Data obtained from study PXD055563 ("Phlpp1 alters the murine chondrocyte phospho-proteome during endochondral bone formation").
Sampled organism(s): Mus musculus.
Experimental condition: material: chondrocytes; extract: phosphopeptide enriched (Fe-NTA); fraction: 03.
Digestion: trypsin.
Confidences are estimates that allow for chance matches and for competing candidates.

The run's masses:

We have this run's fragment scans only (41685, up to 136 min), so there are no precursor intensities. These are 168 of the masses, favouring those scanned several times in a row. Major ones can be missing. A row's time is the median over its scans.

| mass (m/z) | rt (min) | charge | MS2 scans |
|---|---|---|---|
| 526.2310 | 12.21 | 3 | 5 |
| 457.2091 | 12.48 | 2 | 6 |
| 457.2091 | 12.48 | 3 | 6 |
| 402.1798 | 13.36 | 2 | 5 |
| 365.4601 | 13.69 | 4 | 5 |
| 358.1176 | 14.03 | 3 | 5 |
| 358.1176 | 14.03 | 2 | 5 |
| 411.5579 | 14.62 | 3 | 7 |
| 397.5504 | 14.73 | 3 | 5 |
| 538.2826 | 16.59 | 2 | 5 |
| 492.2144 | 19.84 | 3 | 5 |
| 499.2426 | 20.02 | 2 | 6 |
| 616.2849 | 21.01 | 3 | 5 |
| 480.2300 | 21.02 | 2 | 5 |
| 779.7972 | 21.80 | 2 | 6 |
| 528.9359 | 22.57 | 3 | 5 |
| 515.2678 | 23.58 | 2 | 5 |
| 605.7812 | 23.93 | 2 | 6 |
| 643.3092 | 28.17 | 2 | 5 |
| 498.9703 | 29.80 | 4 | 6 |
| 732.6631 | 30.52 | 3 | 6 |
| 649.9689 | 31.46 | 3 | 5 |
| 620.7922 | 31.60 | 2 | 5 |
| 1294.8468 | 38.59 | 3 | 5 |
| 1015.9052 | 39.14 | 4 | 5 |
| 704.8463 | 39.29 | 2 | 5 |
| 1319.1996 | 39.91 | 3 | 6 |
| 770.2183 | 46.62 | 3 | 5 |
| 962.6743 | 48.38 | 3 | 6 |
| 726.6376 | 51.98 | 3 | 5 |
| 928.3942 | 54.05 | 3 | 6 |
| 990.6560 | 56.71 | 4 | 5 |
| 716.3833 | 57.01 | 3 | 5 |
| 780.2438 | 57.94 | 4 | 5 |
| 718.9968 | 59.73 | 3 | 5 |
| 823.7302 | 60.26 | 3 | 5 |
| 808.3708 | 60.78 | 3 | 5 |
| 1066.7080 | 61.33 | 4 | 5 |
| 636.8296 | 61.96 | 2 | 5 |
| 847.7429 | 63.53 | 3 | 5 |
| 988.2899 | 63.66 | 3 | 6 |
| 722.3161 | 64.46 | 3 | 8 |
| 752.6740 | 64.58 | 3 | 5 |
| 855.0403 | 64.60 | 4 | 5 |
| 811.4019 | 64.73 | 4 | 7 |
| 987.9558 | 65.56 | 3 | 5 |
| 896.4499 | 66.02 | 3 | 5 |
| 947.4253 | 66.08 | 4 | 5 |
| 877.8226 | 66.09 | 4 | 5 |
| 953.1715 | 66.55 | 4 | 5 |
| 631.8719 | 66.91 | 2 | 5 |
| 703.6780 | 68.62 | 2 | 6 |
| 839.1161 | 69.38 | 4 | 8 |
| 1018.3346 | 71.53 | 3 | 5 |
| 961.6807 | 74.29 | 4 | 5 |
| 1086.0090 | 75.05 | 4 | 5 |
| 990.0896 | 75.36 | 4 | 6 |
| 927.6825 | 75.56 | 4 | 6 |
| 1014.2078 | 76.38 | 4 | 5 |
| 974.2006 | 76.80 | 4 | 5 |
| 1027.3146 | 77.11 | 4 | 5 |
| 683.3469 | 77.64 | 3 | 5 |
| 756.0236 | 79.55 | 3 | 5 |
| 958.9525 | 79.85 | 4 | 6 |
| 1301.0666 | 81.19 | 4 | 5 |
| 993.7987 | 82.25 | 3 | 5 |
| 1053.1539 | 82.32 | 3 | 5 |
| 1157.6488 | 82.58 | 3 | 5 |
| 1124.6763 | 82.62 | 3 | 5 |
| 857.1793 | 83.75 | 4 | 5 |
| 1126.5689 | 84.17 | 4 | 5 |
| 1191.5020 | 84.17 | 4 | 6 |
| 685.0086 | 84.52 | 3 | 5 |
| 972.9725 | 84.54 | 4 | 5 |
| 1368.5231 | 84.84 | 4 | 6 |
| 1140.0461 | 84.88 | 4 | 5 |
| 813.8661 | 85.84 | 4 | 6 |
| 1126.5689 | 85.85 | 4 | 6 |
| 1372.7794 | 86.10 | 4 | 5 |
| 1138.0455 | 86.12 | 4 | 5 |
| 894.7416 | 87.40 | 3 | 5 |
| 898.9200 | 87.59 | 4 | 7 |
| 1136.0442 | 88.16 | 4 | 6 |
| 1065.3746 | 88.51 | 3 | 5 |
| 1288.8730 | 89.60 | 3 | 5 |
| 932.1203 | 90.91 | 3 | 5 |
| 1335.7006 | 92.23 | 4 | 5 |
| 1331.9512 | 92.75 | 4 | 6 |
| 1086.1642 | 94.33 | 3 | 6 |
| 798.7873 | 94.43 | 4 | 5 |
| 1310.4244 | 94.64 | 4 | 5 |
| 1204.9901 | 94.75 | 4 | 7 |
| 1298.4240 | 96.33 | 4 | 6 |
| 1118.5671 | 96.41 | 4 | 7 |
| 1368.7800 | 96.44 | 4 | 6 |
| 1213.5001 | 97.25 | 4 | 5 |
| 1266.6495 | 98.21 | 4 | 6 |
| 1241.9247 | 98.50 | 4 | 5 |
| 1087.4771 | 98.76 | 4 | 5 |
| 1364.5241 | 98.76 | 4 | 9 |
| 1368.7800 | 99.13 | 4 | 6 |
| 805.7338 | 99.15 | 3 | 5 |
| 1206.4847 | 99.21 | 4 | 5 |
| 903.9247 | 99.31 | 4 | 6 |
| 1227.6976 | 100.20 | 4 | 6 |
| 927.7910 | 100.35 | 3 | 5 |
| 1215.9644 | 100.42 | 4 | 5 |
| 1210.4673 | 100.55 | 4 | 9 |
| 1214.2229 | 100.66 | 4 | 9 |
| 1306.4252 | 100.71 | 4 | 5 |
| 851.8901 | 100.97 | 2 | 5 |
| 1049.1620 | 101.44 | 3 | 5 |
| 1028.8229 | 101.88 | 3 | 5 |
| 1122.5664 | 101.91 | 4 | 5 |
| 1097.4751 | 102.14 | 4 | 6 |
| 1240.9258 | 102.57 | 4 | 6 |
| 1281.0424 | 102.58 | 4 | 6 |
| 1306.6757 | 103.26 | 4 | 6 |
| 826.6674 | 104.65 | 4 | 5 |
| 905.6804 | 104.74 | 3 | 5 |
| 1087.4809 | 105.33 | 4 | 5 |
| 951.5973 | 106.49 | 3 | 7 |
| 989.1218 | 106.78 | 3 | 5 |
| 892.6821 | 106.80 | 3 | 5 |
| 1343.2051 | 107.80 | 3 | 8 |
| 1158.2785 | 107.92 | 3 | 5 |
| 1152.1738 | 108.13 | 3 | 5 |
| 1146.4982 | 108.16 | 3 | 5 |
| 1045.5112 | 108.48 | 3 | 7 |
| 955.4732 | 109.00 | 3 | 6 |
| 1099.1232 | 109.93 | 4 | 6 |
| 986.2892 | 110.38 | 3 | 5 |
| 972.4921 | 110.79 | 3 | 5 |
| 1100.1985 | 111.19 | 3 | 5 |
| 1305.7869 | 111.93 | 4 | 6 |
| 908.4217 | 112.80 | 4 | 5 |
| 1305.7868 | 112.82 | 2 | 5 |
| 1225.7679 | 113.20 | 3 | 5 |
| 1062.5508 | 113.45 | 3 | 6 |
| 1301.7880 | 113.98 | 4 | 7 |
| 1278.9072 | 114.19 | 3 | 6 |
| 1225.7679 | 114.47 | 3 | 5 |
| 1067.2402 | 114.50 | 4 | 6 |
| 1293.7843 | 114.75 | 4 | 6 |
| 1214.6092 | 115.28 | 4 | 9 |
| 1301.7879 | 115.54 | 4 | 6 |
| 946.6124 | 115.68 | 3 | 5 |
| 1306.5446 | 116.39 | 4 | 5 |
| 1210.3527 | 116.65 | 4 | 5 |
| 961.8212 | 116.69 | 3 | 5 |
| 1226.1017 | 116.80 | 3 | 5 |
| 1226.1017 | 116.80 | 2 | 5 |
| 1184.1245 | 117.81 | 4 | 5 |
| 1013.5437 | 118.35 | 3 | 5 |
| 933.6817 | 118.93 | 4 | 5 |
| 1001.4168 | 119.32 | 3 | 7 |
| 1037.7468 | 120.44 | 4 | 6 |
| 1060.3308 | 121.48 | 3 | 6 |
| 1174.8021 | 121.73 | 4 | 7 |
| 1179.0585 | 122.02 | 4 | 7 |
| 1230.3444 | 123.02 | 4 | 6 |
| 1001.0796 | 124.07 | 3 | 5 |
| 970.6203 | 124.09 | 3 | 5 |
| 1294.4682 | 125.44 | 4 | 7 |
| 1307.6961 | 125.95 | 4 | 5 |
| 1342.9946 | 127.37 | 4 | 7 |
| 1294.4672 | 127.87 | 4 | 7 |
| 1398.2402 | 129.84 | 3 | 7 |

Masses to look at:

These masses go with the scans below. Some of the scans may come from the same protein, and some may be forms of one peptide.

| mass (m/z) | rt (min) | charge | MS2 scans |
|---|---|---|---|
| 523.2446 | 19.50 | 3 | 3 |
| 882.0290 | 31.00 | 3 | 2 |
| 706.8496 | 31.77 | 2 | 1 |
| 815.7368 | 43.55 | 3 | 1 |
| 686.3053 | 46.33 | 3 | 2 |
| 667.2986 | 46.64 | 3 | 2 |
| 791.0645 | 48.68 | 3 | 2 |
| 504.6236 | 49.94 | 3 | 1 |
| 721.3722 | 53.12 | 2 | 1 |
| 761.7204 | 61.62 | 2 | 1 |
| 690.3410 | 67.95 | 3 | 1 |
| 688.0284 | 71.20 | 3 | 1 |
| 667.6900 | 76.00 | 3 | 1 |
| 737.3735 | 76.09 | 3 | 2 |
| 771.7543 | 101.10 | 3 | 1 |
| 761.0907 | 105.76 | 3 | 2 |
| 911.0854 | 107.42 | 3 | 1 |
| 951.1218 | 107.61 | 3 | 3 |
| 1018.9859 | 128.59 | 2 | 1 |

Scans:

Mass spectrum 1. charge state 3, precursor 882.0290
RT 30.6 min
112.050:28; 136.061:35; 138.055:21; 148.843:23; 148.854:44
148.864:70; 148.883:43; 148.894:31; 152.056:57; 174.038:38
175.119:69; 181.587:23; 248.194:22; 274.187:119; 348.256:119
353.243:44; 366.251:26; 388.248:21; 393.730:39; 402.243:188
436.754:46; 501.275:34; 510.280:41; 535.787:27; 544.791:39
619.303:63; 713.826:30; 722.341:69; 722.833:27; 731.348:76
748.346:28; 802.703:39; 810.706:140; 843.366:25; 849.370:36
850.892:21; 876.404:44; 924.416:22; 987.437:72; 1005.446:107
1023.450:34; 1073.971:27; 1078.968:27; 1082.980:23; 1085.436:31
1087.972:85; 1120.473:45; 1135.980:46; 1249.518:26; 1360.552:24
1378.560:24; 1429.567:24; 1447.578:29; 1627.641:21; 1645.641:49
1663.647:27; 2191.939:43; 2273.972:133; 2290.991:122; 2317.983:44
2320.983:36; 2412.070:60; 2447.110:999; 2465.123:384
Explained peaks:
175.119  y(1) +R
274.187  y(2) +V
619.303  y(5) +SEE
748.346  y(6) +E
876.404  y(7) +Q
1005.446  y(8) +E
1120.473  y(9) +D
1249.518  y(10) +E
1378.560  y(11) +E
402.243  b(4)^2+
987.437  y(8)-H2O
1360.552  y(11)-H2O
1447.578  y(12)-H3PO4
393.730  b(4)-NH3^2+
436.754  b(5)-H3PO4^2+
501.275  b(6)-H3PO4^2+
849.370  parent-H3PO4^3+
Possible sequences: {"[+304.2071]-RRADS[+79.9663]ES[+79.9663]EEDEQESEEVR": 0.99}
From: Splicing factor C9orf78 homolog (Q3TQI7)

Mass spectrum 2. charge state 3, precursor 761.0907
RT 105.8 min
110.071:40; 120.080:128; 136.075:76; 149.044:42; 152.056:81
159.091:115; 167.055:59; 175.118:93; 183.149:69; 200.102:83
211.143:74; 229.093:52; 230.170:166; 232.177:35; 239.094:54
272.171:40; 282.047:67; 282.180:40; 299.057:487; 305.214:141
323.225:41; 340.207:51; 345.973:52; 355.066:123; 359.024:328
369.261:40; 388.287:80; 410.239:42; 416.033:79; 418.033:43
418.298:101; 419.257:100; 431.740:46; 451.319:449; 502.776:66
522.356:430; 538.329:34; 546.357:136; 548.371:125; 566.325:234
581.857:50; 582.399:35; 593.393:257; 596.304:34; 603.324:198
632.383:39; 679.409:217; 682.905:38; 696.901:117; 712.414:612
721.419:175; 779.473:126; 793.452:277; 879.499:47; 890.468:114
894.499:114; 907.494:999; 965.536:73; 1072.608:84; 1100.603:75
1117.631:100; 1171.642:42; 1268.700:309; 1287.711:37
Explained peaks:
451.319  y(1) +K[+304.2071]
522.356  y(2) +A
593.393  y(3) +A
779.473  y(4) +W
894.499  y(5) +D
965.536  y(6) +A
419.257  b(1) +[+304.2071]-N
566.325  b(2) +F
679.409  b(3) +I
793.452  b(4) +N
907.494  b(5) +N
1117.631  b(7) +PL
890.468  b(5)-NH3
1100.603  b(7)-NH3
1171.642  b(8)-NH3
538.329  a(2)
879.499  a(5)
183.149  PL-CO internal
200.102  AQ internal
211.143  PL internal
229.093  NN internal
282.180  PLA internal
410.239  PLAQ internal
596.304  PLAQAD internal
120.080  imm F
159.091  imm W
305.214  tag ion
Possible sequences: {"[+304.2071]-NFINNPLAQADWAAK[+304.2071]": 0.99}
From: Myosin-9 (Myh9, Q8VDD5)

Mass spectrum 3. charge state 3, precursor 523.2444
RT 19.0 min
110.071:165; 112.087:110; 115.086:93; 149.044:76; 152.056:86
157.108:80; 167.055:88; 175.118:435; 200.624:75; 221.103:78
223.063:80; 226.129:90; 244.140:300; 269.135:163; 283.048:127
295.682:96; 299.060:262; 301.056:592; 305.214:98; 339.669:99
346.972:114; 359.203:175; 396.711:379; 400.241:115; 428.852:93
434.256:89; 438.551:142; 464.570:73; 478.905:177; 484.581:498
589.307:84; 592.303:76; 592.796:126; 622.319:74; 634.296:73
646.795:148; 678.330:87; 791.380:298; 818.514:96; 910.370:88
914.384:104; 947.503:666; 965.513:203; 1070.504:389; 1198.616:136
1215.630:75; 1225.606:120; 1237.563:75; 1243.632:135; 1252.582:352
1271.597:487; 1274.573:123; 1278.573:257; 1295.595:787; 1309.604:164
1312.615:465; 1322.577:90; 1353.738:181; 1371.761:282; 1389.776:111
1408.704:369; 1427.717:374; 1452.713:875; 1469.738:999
Explained peaks:
175.118  y(1) +R
434.256  b(1) +[+304.2071]-E
295.682  b(2)^2+ +R
396.711  b(4)^2+ +SD
1070.504  b(6) +YD
157.108  y(1)-H2O
244.140  y(2)-H3PO4
400.241  y(3)-H3PO4
200.624  y(3)-H3PO4^2+
678.330  y(5)-H3PO4
339.669  y(5)-H3PO4^2+
112.087  imm R-NH3
305.214  tag ion
Possible sequences: {"[+304.2071]-ERSDYDRS[+79.9663]R": 0.90}
From: Serrate RNA effector molecule homolog (Srrt, Q99MR6)

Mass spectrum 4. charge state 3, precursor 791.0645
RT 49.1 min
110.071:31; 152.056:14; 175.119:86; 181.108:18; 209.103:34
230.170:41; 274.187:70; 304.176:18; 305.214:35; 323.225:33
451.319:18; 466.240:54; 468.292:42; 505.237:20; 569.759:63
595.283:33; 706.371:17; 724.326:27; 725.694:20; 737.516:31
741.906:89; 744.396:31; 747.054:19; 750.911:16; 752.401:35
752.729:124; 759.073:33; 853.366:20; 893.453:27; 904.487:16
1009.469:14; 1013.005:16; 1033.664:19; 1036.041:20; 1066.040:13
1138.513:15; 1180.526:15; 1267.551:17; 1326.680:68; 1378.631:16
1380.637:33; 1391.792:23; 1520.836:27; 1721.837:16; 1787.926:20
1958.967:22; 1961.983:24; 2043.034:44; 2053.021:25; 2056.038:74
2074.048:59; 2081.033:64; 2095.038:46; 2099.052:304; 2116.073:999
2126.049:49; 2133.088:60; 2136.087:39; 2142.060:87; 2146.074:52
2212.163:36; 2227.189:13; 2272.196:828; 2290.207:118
Explained peaks:
175.119  y(1) +R
466.240  y(3) +YQ
595.283  y(4) +E
724.326  y(5) +E
853.366  y(6) +E
1009.469  y(7) +R
505.237  y(7)^2+
1138.513  y(8) +E
569.759  y(8)^2+
1267.551  y(9) +E
1380.637  y(10) +I
750.911  b(7)-H2O^2+
904.487  b(10)-H3PO4^2+
305.214  tag ion
Possible sequences: {"[+304.2071]-S[+79.9663]K[+304.2071]SIEEREEEYQR": 0.60, "[+304.2071]-SK[+304.2071]S[+79.9663]IEEREEEYQR": 0.40}
Too few site-determining ions to place the modification firmly.
From: R3H domain containing 1 (R3hdm1, E9Q9Q2) (or a close relative)

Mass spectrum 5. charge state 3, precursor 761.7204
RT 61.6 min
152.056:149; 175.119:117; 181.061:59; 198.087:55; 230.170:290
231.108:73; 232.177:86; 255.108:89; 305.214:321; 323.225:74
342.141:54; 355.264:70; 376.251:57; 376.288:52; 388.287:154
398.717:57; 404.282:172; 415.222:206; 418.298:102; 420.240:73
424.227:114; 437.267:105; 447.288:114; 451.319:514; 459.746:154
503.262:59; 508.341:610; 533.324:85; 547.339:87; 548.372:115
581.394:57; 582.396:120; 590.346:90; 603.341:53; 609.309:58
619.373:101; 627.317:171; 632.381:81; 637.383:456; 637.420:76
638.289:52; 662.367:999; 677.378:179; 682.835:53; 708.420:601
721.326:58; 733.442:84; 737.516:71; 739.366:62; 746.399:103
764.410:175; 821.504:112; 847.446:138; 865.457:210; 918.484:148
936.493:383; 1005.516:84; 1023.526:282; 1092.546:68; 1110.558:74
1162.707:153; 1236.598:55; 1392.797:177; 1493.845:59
Explained peaks:
451.319  y(1) +K[+304.2071]
508.341  y(2) +G
637.383  y(3) +E
708.420  y(4) +A
821.504  y(5) +L
404.282  b(1) +[+304.2071]-V
533.324  b(2) +E
590.346  b(3) +G
677.378  b(4) +S
764.410  b(5) +S
865.457  b(6) +T
936.493  b(7) +A
1023.526  b(8) +S
1110.558  b(9) +S
619.373  y(3)-H2O
746.399  b(5)-H2O
847.446  b(6)-H2O
918.484  b(7)-H2O
1005.516  b(8)-H2O
1092.546  b(9)-H2O
1236.598  b(11)-H3PO4
376.288  a(1)
305.214  tag ion
Possible sequences: {"[+304.2071]-VEGSSTASSGS[+79.9663]QLAEGK[+304.2071]": 0.90, "[+304.2071]-VEGSSTASS[+79.9663]GSQLAEGK[+304.2071]": 0.05}
Too few site-determining ions to place the modification firmly.
From: Constitutive coactivator of PPAR-gamma-like protein 1 (FAM120A, Q6A0A9)

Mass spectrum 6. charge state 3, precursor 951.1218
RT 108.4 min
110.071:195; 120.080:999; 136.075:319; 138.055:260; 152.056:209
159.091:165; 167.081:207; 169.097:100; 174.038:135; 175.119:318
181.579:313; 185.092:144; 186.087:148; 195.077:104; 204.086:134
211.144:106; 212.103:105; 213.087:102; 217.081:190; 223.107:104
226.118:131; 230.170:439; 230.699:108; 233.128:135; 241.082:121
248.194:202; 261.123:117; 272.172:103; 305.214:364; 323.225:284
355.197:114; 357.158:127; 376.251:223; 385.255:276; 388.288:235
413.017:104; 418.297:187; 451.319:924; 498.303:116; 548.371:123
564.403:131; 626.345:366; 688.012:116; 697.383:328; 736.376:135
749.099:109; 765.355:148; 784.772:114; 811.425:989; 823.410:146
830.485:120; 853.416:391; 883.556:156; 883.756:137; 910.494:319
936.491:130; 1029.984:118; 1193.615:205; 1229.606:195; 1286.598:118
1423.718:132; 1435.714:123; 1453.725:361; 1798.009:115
Explained peaks:
175.119  y(1) +R
385.255  y(3) +PI
853.416  y(7)
376.251  b(1) +[+304.2071]-A
626.345  b(3) +SY
697.383  b(4) +A
811.425  b(5) +N
910.494  b(6) +V
1229.606  b(9) +FGD
1193.615  y(11)-H3PO4
1453.725  y(13)-H3PO4
120.080  imm F
136.075  imm Y
305.214  tag ion
Possible sequences: {"[+304.2071]-ASYANVFGDAPYTSSYLTSS[+79.9663]PIR": 0.60, "[+304.2071]-ASYANVFGDAPYTSSYLTS[+79.9663]SPIR": 0.20, "[+304.2071]-ASYANVFGDAPYTSSYLT[+79.9663]SSPIR": 0.05, "[+304.2071]-ASYANVFGDAPYTSS[+79.9663]YLTSSPIR": 0.05}
Too few site-determining ions to place the modification firmly.
From: Outer dense fiber protein 2 (Odf2, A3KGV1)

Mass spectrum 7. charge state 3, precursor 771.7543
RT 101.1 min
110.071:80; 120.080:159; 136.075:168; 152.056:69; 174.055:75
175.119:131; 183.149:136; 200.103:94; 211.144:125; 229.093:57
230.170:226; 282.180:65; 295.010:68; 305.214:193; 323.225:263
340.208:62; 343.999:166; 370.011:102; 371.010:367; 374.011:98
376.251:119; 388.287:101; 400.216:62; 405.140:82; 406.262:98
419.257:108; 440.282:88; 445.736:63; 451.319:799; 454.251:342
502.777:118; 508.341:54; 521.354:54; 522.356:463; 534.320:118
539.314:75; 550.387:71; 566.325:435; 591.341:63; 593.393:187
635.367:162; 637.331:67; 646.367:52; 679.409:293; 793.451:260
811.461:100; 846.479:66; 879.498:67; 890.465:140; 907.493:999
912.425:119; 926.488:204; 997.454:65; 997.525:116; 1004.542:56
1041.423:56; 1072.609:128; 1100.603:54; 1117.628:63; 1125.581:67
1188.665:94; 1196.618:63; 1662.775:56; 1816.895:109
Against scan 2, the neutral mass is about 31.99 Da heavier. The peaks in common include scan 2's b(2), b(3), b(4), b(5), b(7), y(1), y(2) and y(3). Shifted by that mass: that scan's y(4) to 811.461, y(5) to 926.488, y(6) to 997.525.
Explained peaks:
451.319  y(1) +K[+304.2071]
522.356  y(2) +A
593.393  y(3) +A
811.461  y(4) +W[+31.9898]
926.488  y(5) +D
997.525  y(6) +A
1125.581  y(7) +Q
1196.618  y(8) +A
419.257  b(1) +[+304.2071]-N
566.325  b(2) +F
679.409  b(3) +I
793.451  b(4) +N
907.493  b(5) +N
1004.542  b(6) +P
1117.628  b(7) +L
1188.665  b(8) +A
890.465  b(5)-NH3
1100.603  b(7)-NH3
879.498  a(5)
183.149  PL-CO internal
200.103  AQ internal
211.144  PL internal
229.093  NN internal
282.180  PLA internal
405.140  ADW[+31.9898] internal
120.080  imm F
305.214  tag ion
Possible sequences: {"[+304.2071]-NFINNPLAQADW[+31.9898]AAK[+304.2071]": 0.90}
From: Myosin-9 (Myh9, Q8VDD5)

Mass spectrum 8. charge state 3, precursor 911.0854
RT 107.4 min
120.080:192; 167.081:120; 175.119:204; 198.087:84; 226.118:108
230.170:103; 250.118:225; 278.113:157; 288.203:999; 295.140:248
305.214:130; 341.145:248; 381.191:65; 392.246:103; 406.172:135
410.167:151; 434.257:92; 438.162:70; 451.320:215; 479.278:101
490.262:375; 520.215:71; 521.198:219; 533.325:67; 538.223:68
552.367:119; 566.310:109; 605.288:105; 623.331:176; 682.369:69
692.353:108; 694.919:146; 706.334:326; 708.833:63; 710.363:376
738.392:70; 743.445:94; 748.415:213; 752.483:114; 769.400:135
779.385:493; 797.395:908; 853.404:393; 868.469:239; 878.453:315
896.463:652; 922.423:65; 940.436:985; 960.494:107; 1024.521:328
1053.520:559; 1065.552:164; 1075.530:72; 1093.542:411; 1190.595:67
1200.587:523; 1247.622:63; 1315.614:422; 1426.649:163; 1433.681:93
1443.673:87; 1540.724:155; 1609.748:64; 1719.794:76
Explained peaks:
175.119  y(1) +R
288.203  y(2) +L
490.262  y(4) +SD
605.288  y(5) +D
706.334  y(6) +T
853.404  y(7) +F
940.436  y(8) +S
1053.520  y(9) +L
1200.587  y(10) +F
1315.614  y(11) +D
1443.673  y(12) +Q
1540.724  y(13) +P
392.246  b(1) +[+304.2071]-S
479.278  b(2) +S
566.310  b(3) +S
623.331  b(4) +G
710.363  b(5) +S
797.395  b(6) +S
896.463  b(7) +V
1024.521  b(8) +Q
922.423  y(8)-H2O
1426.649  y(12)-NH3
1609.748  y(14)-H3PO4
692.353  b(5)-H2O
779.385  b(6)-H2O
878.453  b(7)-H2O
1093.542  b(9)-H3PO4
1190.595  b(10)-H3PO4
1433.681  b(12)-H3PO4
682.369  a(5)
769.400  a(6)
868.469  a(7)
226.118  PQ internal
341.145  PQD internal
120.080  imm F
305.214  tag ion
Possible sequences: {"[+304.2071]-SSSGSSVQS[+79.9663]PQDFLSFTDSDLR": 0.99}
From: Protein AF-10 (Mllt10, O54826)
Likely interfering peptide: [+304.2071]-EVSQPDWTPPPEVTLSLTK[+304.2071] [z=3] - y(1) 451.320, b(2) 533.325, y(2) 552.367, b(4) 748.415, y(4) 752.483, b(6) 960.494, b(8) 1247.622

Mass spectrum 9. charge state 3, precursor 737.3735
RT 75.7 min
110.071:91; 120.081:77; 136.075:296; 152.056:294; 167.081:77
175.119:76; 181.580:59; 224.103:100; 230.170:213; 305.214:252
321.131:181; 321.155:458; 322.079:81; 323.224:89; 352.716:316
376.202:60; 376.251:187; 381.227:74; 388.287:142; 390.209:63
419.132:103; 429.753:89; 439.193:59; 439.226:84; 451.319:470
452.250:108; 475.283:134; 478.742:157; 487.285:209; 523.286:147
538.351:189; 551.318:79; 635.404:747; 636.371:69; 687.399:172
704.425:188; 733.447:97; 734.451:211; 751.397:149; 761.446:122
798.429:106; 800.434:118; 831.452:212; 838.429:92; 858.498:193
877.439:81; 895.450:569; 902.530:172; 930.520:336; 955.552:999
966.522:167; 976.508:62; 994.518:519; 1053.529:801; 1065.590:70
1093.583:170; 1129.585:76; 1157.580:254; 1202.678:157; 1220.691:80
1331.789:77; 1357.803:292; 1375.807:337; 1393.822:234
Explained peaks:
451.319  y(1) +K[+304.2071]
538.351  y(2) +S
635.404  y(3) +P
478.742  y(6)^2+ +PGS[+79.9663]
1053.529  y(7) +P
376.251  b(1) +[+304.2071]-A
523.286  b(2) +M[+15.9949]
636.371  b(3) +L
751.397  b(4) +D
838.429  b(5) +S
895.450  b(6) +G
994.518  b(7) +V
1157.580  b(8) +Y
704.425  y(4)-H3PO4
352.716  y(4)-H3PO4^2+
761.446  y(5)-H3PO4
381.227  y(5)-H3PO4^2+
858.498  y(6)-H3PO4
429.753  y(6)-H3PO4^2+
955.552  y(7)-H3PO4
687.399  b(4)-CH4SO
831.452  b(6)-CH4SO
877.439  b(6)-H2O
930.520  b(7)-CH4SO
976.508  b(7)-H2O
1093.583  b(8)-CH4SO
966.522  a(7)
1129.585  a(8)
322.079  PGS[+79.9663] internal
419.132  PPGS[+79.9663] internal
136.075  imm Y
305.214  tag ion
Possible sequences: {"[+304.2071]-AM[+15.9949]LDSGVYPPGS[+79.9663]PSK[+304.2071]": 0.99}
From: SNARE-associated protein Snapin (Snapin, Q9Z266)

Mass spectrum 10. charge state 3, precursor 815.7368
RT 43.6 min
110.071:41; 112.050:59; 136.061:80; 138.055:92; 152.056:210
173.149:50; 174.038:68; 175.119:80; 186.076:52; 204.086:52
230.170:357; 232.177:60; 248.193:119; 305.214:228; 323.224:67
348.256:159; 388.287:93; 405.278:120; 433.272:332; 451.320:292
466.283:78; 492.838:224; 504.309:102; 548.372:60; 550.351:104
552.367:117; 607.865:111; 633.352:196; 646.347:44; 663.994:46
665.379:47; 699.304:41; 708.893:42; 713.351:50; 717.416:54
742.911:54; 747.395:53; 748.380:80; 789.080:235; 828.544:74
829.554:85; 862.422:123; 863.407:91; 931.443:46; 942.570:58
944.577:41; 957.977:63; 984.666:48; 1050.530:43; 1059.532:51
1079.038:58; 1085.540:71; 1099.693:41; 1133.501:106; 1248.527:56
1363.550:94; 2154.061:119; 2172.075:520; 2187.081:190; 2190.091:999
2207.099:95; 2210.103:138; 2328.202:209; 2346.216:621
Explained peaks:
451.320  y(1) +K[+304.2071]
552.367  y(2) +T
984.666  y(3) +K[+304.2071]
492.838  y(3)^2+
1099.693  y(4) +D
550.351  y(4)^2+
607.865  y(5)^2+ +D
665.379  y(6)^2+ +N[+0.9840]
433.272  b(1) +[+304.2071]-Q
504.309  b(2) +A
633.352  b(3) +E
747.395  b(4) +N
862.422  b(5) +D
957.977  y(12)-H3PO4^2+
931.443  b(6)-H2O
1133.501  b(8)-H3PO4
1248.527  b(9)-H3PO4
1363.550  b(10)-H3PO4
405.278  a(1)
305.214  tag ion
Possible sequences: {"[+304.2071]-QAENDSS[+79.9663]N[+0.9840]DDK[+304.2071]TK[+304.2071]": 0.90}
From: Serrate RNA effector molecule homolog (Srrt, Q99MR6)

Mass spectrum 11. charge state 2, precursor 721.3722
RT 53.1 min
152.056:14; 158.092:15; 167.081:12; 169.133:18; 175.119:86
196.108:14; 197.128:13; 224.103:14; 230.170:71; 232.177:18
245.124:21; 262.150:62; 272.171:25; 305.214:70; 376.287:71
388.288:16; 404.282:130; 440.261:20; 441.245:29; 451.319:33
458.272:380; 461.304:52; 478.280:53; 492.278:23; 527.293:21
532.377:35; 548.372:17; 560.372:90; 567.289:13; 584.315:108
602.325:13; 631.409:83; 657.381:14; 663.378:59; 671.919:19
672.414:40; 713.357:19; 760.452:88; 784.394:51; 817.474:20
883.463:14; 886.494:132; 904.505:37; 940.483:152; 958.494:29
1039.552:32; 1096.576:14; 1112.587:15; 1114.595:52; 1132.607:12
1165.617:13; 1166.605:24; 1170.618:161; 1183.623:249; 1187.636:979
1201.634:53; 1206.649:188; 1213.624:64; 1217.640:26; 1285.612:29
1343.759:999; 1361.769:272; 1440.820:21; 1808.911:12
Explained peaks:
175.119  y(1) +R
262.150  y(2) +S
458.272  y(4) +PV
404.282  b(1) +[+304.2071]-V
461.304  b(2) +G
560.372  b(3) +V
631.409  b(4) +A
760.452  b(5) +E
817.474  b(6) +G
158.092  y(1)-NH3
245.124  y(2)-NH3
440.261  y(4)-H2O
441.245  y(4)-NH3
527.293  y(5)-H3PO4
584.315  y(6)-H3PO4
713.357  y(7)-H3PO4
784.394  y(8)-H3PO4
883.463  y(9)-H3PO4
940.483  y(10)-H3PO4
886.494  b(7)-H3PO4
376.287  a(1)
532.377  a(3)
305.214  tag ion
Possible sequences: {"[+304.2071]-VGVAEGS[+79.9663]PVSR": 0.99}
From: Protein unc-13 homolog D (Unc13d, B2RUP2)

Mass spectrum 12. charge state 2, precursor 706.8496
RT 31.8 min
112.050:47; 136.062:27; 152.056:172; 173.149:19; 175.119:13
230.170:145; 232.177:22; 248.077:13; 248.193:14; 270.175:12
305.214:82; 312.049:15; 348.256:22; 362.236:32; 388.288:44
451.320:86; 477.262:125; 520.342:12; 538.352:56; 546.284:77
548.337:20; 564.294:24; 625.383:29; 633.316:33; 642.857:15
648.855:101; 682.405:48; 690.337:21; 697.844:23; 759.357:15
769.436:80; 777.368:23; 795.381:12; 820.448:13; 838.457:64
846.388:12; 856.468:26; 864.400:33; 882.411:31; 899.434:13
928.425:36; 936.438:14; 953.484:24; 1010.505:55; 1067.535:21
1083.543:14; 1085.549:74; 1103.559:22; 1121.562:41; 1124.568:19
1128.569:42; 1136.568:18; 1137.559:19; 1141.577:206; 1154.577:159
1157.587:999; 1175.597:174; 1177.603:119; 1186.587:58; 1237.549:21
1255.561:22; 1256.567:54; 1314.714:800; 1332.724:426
Explained peaks:
451.320  y(1) +K[+304.2071]
538.352  y(2) +S
625.383  y(3) +S
682.405  y(4) +G
769.436  y(5) +S
936.438  y(6) +S[+79.9663]
362.236  b(1) +[+304.2071]-G
477.262  b(2) +D
520.342  y(2)-H2O
838.457  y(6)-H3PO4
953.484  y(7)-H3PO4
546.284  b(3)-H3PO4
633.316  b(4)-H3PO4
690.337  b(5)-H3PO4
777.368  b(6)-H3PO4
864.400  b(7)-H3PO4
697.844  parent-H2O^2+
305.214  tag ion
Possible sequences: {"[+304.2071]-GDS[+79.9663]SGSSK[+304.2071]": 0.75, "[+304.2071]-GDSS[+79.9663]GSSK[+304.2071]": 0.20}
Too few site-determining ions to place the modification firmly.
From: R3H domain containing 1 (R3hdm1, E9Q9Q2)

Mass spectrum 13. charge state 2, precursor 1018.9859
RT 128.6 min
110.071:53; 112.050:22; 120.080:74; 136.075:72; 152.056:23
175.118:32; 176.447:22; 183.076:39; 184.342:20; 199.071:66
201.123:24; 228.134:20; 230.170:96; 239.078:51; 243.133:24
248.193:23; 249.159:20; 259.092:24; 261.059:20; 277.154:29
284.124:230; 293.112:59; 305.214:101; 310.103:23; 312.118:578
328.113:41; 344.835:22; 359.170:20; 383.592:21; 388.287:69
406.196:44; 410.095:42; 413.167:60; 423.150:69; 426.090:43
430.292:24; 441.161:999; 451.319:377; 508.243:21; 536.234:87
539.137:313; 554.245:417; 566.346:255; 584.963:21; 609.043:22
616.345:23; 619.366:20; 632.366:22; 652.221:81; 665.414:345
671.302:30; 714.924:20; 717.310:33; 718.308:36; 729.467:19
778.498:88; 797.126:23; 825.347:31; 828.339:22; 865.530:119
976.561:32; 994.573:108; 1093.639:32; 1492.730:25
Explained peaks:
451.319  y(1) +K[+304.2071]
566.346  y(2) +D
665.414  y(3) +V
778.498  y(4) +I
865.530  y(5) +S
994.573  y(6) +E
1093.639  y(7) +V
410.095  b(3) +[+42.0106]-AS[+79.9663]E
539.137  b(4) +E
652.221  b(5) +L
976.561  y(6)-H2O
183.076  b(2)-H3PO4
312.118  b(3)-H3PO4
441.161  b(4)-H3PO4
554.245  b(5)-H3PO4
717.310  b(6)-H3PO4
201.123  SI internal
243.133  EL internal
249.159  LY-CO internal
259.092  EE internal
277.154  LY internal
293.112  YE internal
406.196  ELY internal
426.090  S[+79.9663]EE internal
136.075  imm Y
305.214  tag ion
Possible sequences: {"[+42.0106]-AS[+79.9663]EELYEVESIVDK[+304.2071]": 0.99}
From: Isoform 2 of Chromodomain Y-like protein (Cdyl, Q9WTK2-2)

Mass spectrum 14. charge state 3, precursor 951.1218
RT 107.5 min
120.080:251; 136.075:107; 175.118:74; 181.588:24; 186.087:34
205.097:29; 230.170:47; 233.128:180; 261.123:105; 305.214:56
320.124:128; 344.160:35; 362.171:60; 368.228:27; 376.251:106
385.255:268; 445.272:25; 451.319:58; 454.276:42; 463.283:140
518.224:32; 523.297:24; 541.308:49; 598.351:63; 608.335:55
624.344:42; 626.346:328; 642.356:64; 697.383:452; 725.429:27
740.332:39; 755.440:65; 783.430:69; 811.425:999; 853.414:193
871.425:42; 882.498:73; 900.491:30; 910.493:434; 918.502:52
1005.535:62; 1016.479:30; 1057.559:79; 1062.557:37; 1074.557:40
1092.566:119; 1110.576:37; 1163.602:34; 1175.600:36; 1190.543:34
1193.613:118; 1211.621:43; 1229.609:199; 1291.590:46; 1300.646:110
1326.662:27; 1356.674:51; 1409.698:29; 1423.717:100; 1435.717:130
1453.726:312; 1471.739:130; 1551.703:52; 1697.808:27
Explained peaks:
175.118  y(1) +R
385.255  y(3) +PI
740.332  y(6) +TSS[+79.9663]
853.414  y(7) +L
1016.479  y(8) +Y
1190.543  y(10) +SS
1291.590  y(11) +T
1551.703  y(13) +PY
376.251  b(1) +[+304.2071]-A
463.283  b(2) +S
626.346  b(3) +Y
697.383  b(4) +A
811.425  b(5) +N
910.493  b(6) +V
1057.559  b(7) +F
1229.609  b(9) +GD
1300.646  b(10) +A
368.228  y(3)-NH3
454.276  y(4)-H3PO4
541.308  y(5)-H3PO4
642.356  y(6)-H3PO4
755.440  y(7)-H3PO4
918.502  y(8)-H3PO4
1005.535  y(9)-H3PO4
1092.566  y(10)-H3PO4
1193.613  y(11)-H3PO4
1356.674  y(12)-H3PO4
1453.726  y(13)-H3PO4
445.272  b(2)-H2O
608.335  b(3)-H2O
598.351  a(3)
783.430  a(5)
882.498  a(6)
186.087  AN internal
205.097  FG internal
233.128  PY-CO internal
261.123  PY internal
320.124  FGD internal
344.160  PYT-H2O internal
362.171  PYT internal
120.080  imm F
136.075  imm Y
305.214  tag ion
Possible sequences: {"[+304.2071]-ASYANVFGDAPYTSSYLTSS[+79.9663]PIR": 0.98}
From: Outer dense fiber protein 2 (Odf2, A3KGV1)

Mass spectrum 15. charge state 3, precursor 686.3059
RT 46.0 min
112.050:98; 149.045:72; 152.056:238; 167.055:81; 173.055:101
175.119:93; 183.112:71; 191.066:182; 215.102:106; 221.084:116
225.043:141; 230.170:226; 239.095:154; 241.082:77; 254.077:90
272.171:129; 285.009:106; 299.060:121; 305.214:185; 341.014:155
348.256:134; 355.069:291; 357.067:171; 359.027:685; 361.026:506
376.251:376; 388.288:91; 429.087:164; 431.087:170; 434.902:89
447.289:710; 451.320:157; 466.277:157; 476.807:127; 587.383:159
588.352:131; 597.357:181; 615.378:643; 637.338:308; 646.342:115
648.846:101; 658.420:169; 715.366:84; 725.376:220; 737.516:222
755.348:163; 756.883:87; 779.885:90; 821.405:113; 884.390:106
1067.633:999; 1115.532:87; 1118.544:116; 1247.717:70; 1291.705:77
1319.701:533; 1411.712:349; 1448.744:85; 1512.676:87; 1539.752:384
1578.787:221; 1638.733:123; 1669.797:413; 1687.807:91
Explained peaks:
191.066  y(2) +DG
737.516  b(1) +[+304.2071]-K[+304.2071]
476.807  b(4)^2+ +GTG
1067.633  b(5) +D
755.348  b(8)^2+ +C[+57.0215]S[+79.9663]D
1638.733  b(9) +E
884.390  b(10)^2+ +E
173.055  y(2)-H2O
648.846  b(7)-H3PO4^2+
1411.712  b(8)-H3PO4
1669.797  b(10)-H3PO4
305.214  tag ion
Possible sequences: {"[+304.2071]-K[+304.2071]GTGDC[+57.0215]S[+79.9663]DEEVDG": 0.99}
From: Myosin-9 (Myh9, Q8VDD5)

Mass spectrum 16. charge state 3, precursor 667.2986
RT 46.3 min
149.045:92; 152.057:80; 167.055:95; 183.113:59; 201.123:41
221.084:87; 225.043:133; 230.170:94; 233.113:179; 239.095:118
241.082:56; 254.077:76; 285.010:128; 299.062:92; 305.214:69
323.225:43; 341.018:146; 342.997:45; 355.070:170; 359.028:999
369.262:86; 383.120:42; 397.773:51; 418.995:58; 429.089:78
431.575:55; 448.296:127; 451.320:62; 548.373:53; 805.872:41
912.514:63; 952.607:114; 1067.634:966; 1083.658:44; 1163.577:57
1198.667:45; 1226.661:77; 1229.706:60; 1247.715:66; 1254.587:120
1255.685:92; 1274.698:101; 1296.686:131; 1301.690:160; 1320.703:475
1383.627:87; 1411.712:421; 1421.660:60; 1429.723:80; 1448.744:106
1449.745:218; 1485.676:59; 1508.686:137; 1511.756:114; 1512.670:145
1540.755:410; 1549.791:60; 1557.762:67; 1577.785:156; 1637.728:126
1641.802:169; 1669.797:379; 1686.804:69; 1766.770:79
Explained peaks:
233.113  y(2) +VD
369.262  b(1)^2+ +[+304.2071]-K[+304.2071]
397.773  b(2)^2+ +G
448.296  b(3)^2+ +T
952.607  b(4) +G
1067.634  b(5) +D
1296.686  b(7)-H3PO4
1411.712  b(8)-H3PO4
1540.755  b(9)-H3PO4
1669.797  b(10)-H3PO4
305.214  tag ion
Possible sequences: {"[+304.2071]-K[+304.2071]GTGDC[+57.0215]S[+79.9663]DEEVD": 0.99}
From: Myosin-9 (Myh9, Q8VDD5)

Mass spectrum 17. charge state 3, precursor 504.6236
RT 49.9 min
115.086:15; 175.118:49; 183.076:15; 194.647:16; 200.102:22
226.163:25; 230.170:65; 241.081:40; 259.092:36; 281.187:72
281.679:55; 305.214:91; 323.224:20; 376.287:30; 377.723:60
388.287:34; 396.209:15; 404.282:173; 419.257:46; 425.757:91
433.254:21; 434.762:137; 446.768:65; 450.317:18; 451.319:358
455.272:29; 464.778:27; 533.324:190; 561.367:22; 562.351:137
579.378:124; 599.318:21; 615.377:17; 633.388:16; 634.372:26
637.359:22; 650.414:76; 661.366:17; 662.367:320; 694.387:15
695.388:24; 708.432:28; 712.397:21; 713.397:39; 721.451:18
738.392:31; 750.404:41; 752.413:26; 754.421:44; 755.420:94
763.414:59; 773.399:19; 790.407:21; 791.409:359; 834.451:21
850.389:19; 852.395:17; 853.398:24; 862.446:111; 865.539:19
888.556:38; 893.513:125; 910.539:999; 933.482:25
Explained peaks:
451.319  y(1) +K[+304.2071]
226.163  y(1)^2+
579.378  y(2) +Q
650.414  y(3) +A
721.451  y(4) +A
404.282  b(1) +[+304.2071]-V
533.324  b(2) +E
662.367  b(3) +E
791.409  b(4) +E
862.446  b(5) +A
933.482  b(6) +A
561.367  y(2)-H2O
562.351  y(2)-NH3
281.679  y(2)-NH3^2+
633.388  y(3)-NH3
773.399  b(4)-H2O
376.287  a(1)
634.372  a(3)
763.414  a(4)
834.451  a(5)
200.102  AQ internal
241.081  EE-H2O internal
259.092  EE internal
305.214  tag ion
Possible sequences: {"[+304.2071]-VEEEAAQK[+304.2071]": 0.99}
From: Myosin-9 (Myh9, Q8VDD5)

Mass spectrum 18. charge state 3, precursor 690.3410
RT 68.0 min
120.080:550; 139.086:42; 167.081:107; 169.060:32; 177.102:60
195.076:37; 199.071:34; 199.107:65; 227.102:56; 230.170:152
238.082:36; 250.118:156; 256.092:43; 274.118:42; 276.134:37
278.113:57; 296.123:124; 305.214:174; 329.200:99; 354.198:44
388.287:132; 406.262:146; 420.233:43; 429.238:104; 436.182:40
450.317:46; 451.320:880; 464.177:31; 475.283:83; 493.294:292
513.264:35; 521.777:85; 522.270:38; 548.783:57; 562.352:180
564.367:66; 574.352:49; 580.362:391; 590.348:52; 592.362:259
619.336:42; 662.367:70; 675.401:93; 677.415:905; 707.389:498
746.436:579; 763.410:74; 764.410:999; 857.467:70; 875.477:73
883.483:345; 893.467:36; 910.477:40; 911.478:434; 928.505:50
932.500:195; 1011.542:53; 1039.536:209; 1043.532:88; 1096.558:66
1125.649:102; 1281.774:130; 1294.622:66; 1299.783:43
Explained peaks:
451.320  y(1) +K[+304.2071]
580.362  y(2) +E
677.415  y(3) +P
406.262  b(1) +[+304.2071]-T
493.294  b(2) +S
592.362  b(3) +V
707.389  b(4) +D
764.410  b(5) +G
911.478  b(6) +F
1039.536  b(7) +Q
1096.558  b(8) +G
562.352  y(2)-H2O
746.436  y(4)-H3PO4
875.477  y(5)-H3PO4
932.500  y(6)-H3PO4
475.283  b(2)-H2O
574.352  b(3)-H2O
893.467  b(6)-H2O
1294.622  b(10)-H3PO4
564.367  a(3)
883.483  a(6)
1011.542  a(7)
199.107  PE-CO internal
227.102  PE internal
276.134  FQ internal
120.080  imm F
305.214  tag ion
Possible sequences: {"[+304.2071]-TSVDGFQGES[+79.9663]PEK[+304.2071]": 0.99}
From: Isoform 2 of Chromodomain Y-like protein (Cdyl, Q9WTK2-2) (or a close relative)

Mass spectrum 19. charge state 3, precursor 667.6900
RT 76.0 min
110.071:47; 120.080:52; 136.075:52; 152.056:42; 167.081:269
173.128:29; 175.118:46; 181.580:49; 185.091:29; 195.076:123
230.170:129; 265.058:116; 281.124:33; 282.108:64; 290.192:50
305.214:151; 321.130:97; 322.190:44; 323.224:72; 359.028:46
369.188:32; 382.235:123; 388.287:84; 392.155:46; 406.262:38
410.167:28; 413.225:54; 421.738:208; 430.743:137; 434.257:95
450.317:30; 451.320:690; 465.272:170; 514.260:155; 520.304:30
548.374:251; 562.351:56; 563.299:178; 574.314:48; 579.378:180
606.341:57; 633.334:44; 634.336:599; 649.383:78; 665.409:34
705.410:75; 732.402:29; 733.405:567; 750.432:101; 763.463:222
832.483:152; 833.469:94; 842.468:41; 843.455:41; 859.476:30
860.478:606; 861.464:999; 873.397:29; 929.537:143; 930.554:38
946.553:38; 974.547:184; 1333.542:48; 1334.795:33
Explained peaks:
451.320  y(1) +K[+304.2071]
579.378  y(2) +Q
290.192  y(2)^2+
763.463  y(4) +PS
382.235  y(4)^2+
514.260  y(6)^2+ +PS[+79.9663]
434.257  b(1) +[+304.2071]-E
563.299  b(2) +E
634.336  b(3) +A
733.405  b(4) +V
861.464  b(5) +Q
974.547  b(6) +I
562.351  y(2)-NH3
649.383  y(3)-NH3
832.483  y(5)-H3PO4
929.537  y(6)-H3PO4
465.272  y(6)-H3PO4^2+
843.455  b(5)-H2O
406.262  a(1)
606.341  a(3)
705.410  a(4)
833.469  a(5)
946.553  a(6)
167.081  PS-H2O internal
185.091  PS internal
265.058  PS[+79.9663] internal
305.214  tag ion
Possible sequences: {"[+304.2071]-EEAVQIPS[+79.9663]PSQK[+304.2071]": 0.99}
From: Putative Polycomb group protein ASXL2 (Asxl2, Q8BZ32)

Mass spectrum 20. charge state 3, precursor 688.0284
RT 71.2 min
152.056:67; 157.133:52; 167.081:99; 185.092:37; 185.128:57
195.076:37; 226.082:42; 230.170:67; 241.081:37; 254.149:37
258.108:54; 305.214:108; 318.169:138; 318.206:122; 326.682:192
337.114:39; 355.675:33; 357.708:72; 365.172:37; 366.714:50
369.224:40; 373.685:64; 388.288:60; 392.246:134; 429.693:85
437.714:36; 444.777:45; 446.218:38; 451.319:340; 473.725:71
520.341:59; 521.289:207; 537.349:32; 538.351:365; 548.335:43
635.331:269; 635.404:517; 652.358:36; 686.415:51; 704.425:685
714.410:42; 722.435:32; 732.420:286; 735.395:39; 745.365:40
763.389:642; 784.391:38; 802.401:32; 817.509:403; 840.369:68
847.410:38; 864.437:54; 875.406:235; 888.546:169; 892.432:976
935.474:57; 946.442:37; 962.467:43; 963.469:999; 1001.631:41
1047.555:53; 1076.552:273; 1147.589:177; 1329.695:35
Explained peaks:
451.319  y(1) +K[+304.2071]
538.351  y(2) +S
635.404  y(3) +P
318.206  y(3)^2+
802.401  y(4) +S[+79.9663]
392.246  b(1) +[+304.2071]-S
521.289  b(2) +E
635.331  b(3) +N
763.389  b(4) +Q
892.432  b(5) +E
963.469  b(6) +A
1076.552  b(7) +L
1147.589  b(8) +A
520.341  y(2)-H2O
704.425  y(4)-H3PO4
784.391  y(4)-H2O
817.509  y(5)-H3PO4
888.546  y(6)-H3PO4
444.777  y(6)-H3PO4^2+
1001.631  y(7)-H3PO4
875.406  b(5)-NH3
946.442  b(6)-NH3
1329.695  b(10)-H3PO4
735.395  a(4)
864.437  a(5)
935.474  a(6)
157.133  AL-CO internal
167.081  PS-H2O internal
185.092  PS internal
185.128  AL internal
258.108  QE internal
305.214  tag ion
Possible sequences: {"[+304.2071]-SENQEALAIS[+79.9663]PSK[+304.2071]": 0.99}
From: Putative Polycomb group protein ASXL2 (Asxl2, Q8BZ32)

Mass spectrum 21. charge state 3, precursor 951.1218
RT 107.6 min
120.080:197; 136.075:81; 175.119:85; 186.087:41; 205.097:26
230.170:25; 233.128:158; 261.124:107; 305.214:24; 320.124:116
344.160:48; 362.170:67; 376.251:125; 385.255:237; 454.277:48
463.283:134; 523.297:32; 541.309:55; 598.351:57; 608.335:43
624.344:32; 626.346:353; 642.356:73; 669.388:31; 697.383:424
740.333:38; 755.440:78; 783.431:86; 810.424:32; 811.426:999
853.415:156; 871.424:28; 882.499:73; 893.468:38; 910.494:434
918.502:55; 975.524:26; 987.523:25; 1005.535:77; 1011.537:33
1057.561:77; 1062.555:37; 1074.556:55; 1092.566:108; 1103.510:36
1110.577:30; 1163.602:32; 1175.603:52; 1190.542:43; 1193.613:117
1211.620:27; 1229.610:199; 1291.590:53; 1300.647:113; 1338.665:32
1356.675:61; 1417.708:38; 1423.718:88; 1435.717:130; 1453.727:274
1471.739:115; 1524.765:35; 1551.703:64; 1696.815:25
Same precursor as scan 14 and at about the same time. Shared peaks include that scan's b(10), y(1), y(3), y(6), y(7), y(10), y(11) and y(13).
Explained peaks:
175.119  y(1) +R
385.255  y(3) +PI
740.333  y(6) +TSS[+79.9663]
853.415  y(7) +L
1103.510  y(9) +SY
1190.542  y(10) +S
1291.590  y(11) +T
1551.703  y(13) +PY
376.251  b(1) +[+304.2071]-A
463.283  b(2) +S
626.346  b(3) +Y
697.383  b(4) +A
811.426  b(5) +N
910.494  b(6) +V
1057.561  b(7) +F
1229.610  b(9) +GD
1300.647  b(10) +A
454.277  y(4)-H3PO4
541.309  y(5)-H3PO4
642.356  y(6)-H3PO4
755.440  y(7)-H3PO4
918.502  y(8)-H3PO4
1005.535  y(9)-H3PO4
1092.566  y(10)-H3PO4
1193.613  y(11)-H3PO4
1356.675  y(12)-H3PO4
1453.727  y(13)-H3PO4
1524.765  y(14)-H3PO4
1696.815  y(16)-H3PO4
608.335  b(3)-H2O
893.468  b(6)-NH3
598.351  a(3)
669.388  a(4)
783.431  a(5)
882.499  a(6)
186.087  AN internal
205.097  FG internal
233.128  PY-CO internal
261.124  PY internal
320.124  FGD internal
344.160  PYT-H2O internal
362.170  PYT internal
120.080  imm F
136.075  imm Y
305.214  tag ion
Possible sequences: {"[+304.2071]-ASYANVFGDAPYTSSYLTSS[+79.9663]PIR": 0.98}
From: Outer dense fiber protein 2 (Odf2, A3KGV1)

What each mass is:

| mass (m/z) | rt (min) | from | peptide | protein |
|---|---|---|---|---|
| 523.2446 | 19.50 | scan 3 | [+304.2071]-ERSDYDRS[+79.9663]R | Srrt |
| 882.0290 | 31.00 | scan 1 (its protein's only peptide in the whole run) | [+304.2071]-RRADS[+79.9663]ES[+79.9663]EEDEQESEEVR | Splicing factor C9orf78 homolog (Q3TQI7) (rests on one peptide) |
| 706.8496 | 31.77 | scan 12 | [+304.2071]-GDS[+79.9663]SGSSK[+304.2071] (site uncertain) | R3hdm1 |
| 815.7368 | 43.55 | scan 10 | [+304.2071]-QAENDSS[+79.9663]N[+0.9840]DDK[+304.2071]TK[+304.2071] | Srrt |
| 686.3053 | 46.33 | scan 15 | [+304.2071]-K[+304.2071]GTGDC[+57.0215]S[+79.9663]DEEVDG | Myh9 |
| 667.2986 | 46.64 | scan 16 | [+304.2071]-K[+304.2071]GTGDC[+57.0215]S[+79.9663]DEEVD | Myh9 |
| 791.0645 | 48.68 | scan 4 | [+304.2071]-S[+79.9663]K[+304.2071]SIEEREEEYQR (site uncertain) | R3hdm1 (or a close relative) |
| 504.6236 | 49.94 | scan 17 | [+304.2071]-VEEEAAQK[+304.2071] | Myh9 |
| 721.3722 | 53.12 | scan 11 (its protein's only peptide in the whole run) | [+304.2071]-VGVAEGS[+79.9663]PVSR | Unc13d (rests on one peptide) |
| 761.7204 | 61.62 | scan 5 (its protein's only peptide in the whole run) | [+304.2071]-VEGSSTASSGS[+79.9663]QLAEGK[+304.2071] (site uncertain) | FAM120A (rests on one peptide) |
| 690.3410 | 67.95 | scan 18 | [+304.2071]-TSVDGFQGES[+79.9663]PEK[+304.2071] | Cdyl (or a close relative) |
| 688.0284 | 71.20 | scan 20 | [+304.2071]-SENQEALAIS[+79.9663]PSK[+304.2071] | Asxl2 |
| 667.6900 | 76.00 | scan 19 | [+304.2071]-EEAVQIPS[+79.9663]PSQK[+304.2071] | Asxl2 |
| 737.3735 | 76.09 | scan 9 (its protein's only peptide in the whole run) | [+304.2071]-AM[+15.9949]LDSGVYPPGS[+79.9663]PSK[+304.2071] | Snapin (rests on one peptide) |
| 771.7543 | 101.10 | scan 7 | [+304.2071]-NFINNPLAQADW[+31.9898]AAK[+304.2071] | Myh9 |
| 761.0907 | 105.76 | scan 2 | [+304.2071]-NFINNPLAQADWAAK[+304.2071] | Myh9 |
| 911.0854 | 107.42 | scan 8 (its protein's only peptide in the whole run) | [+304.2071]-SSSGSSVQS[+79.9663]PQDFLSFTDSDLR | Mllt10 (rests on one peptide) |
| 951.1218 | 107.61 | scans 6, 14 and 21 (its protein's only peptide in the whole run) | [+304.2071]-ASYANVFGDAPYTSSYLTSS[+79.9663]PIR | Odf2 (rests on one peptide) |
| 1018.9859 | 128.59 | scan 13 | [+42.0106]-AS[+79.9663]EELYEVESIVDK[+304.2071] | Cdyl |

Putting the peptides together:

- Scans 2, 7, 15, 16 and 17: 4 peptides of Myosin-9 (Myh9, Q8VDD5). These scans cover residues 15-29, 1092-1099 and 1937-1949 of its 1960 residues.
- Scans 3 and 10: 2 peptides of Serrate RNA effector molecule homolog (Srrt, Q99MR6). These scans cover residues 19-27 and 314-326 of its 875 residues.
- Scans 4 and 12: 2 peptides of R3H domain containing 1 (R3hdm1, E9Q9Q2). These scans cover residues 280-292 and 391-398 of its 1135 residues. 1 of the peptides could also come from a close relative.
- Scans 13 and 18: 2 peptides of Isoform 2 of Chromodomain Y-like protein (Cdyl, Q9WTK2-2). These scans cover residues 2-15 and 153-165 of its 544 residues. 1 of the peptides could also come from a close relative.
- Scans 19 and 20: 2 peptides of Putative Polycomb group protein ASXL2 (Asxl2, Q8BZ32). These scans cover residues 388-399 and 468-480 of its 1370 residues.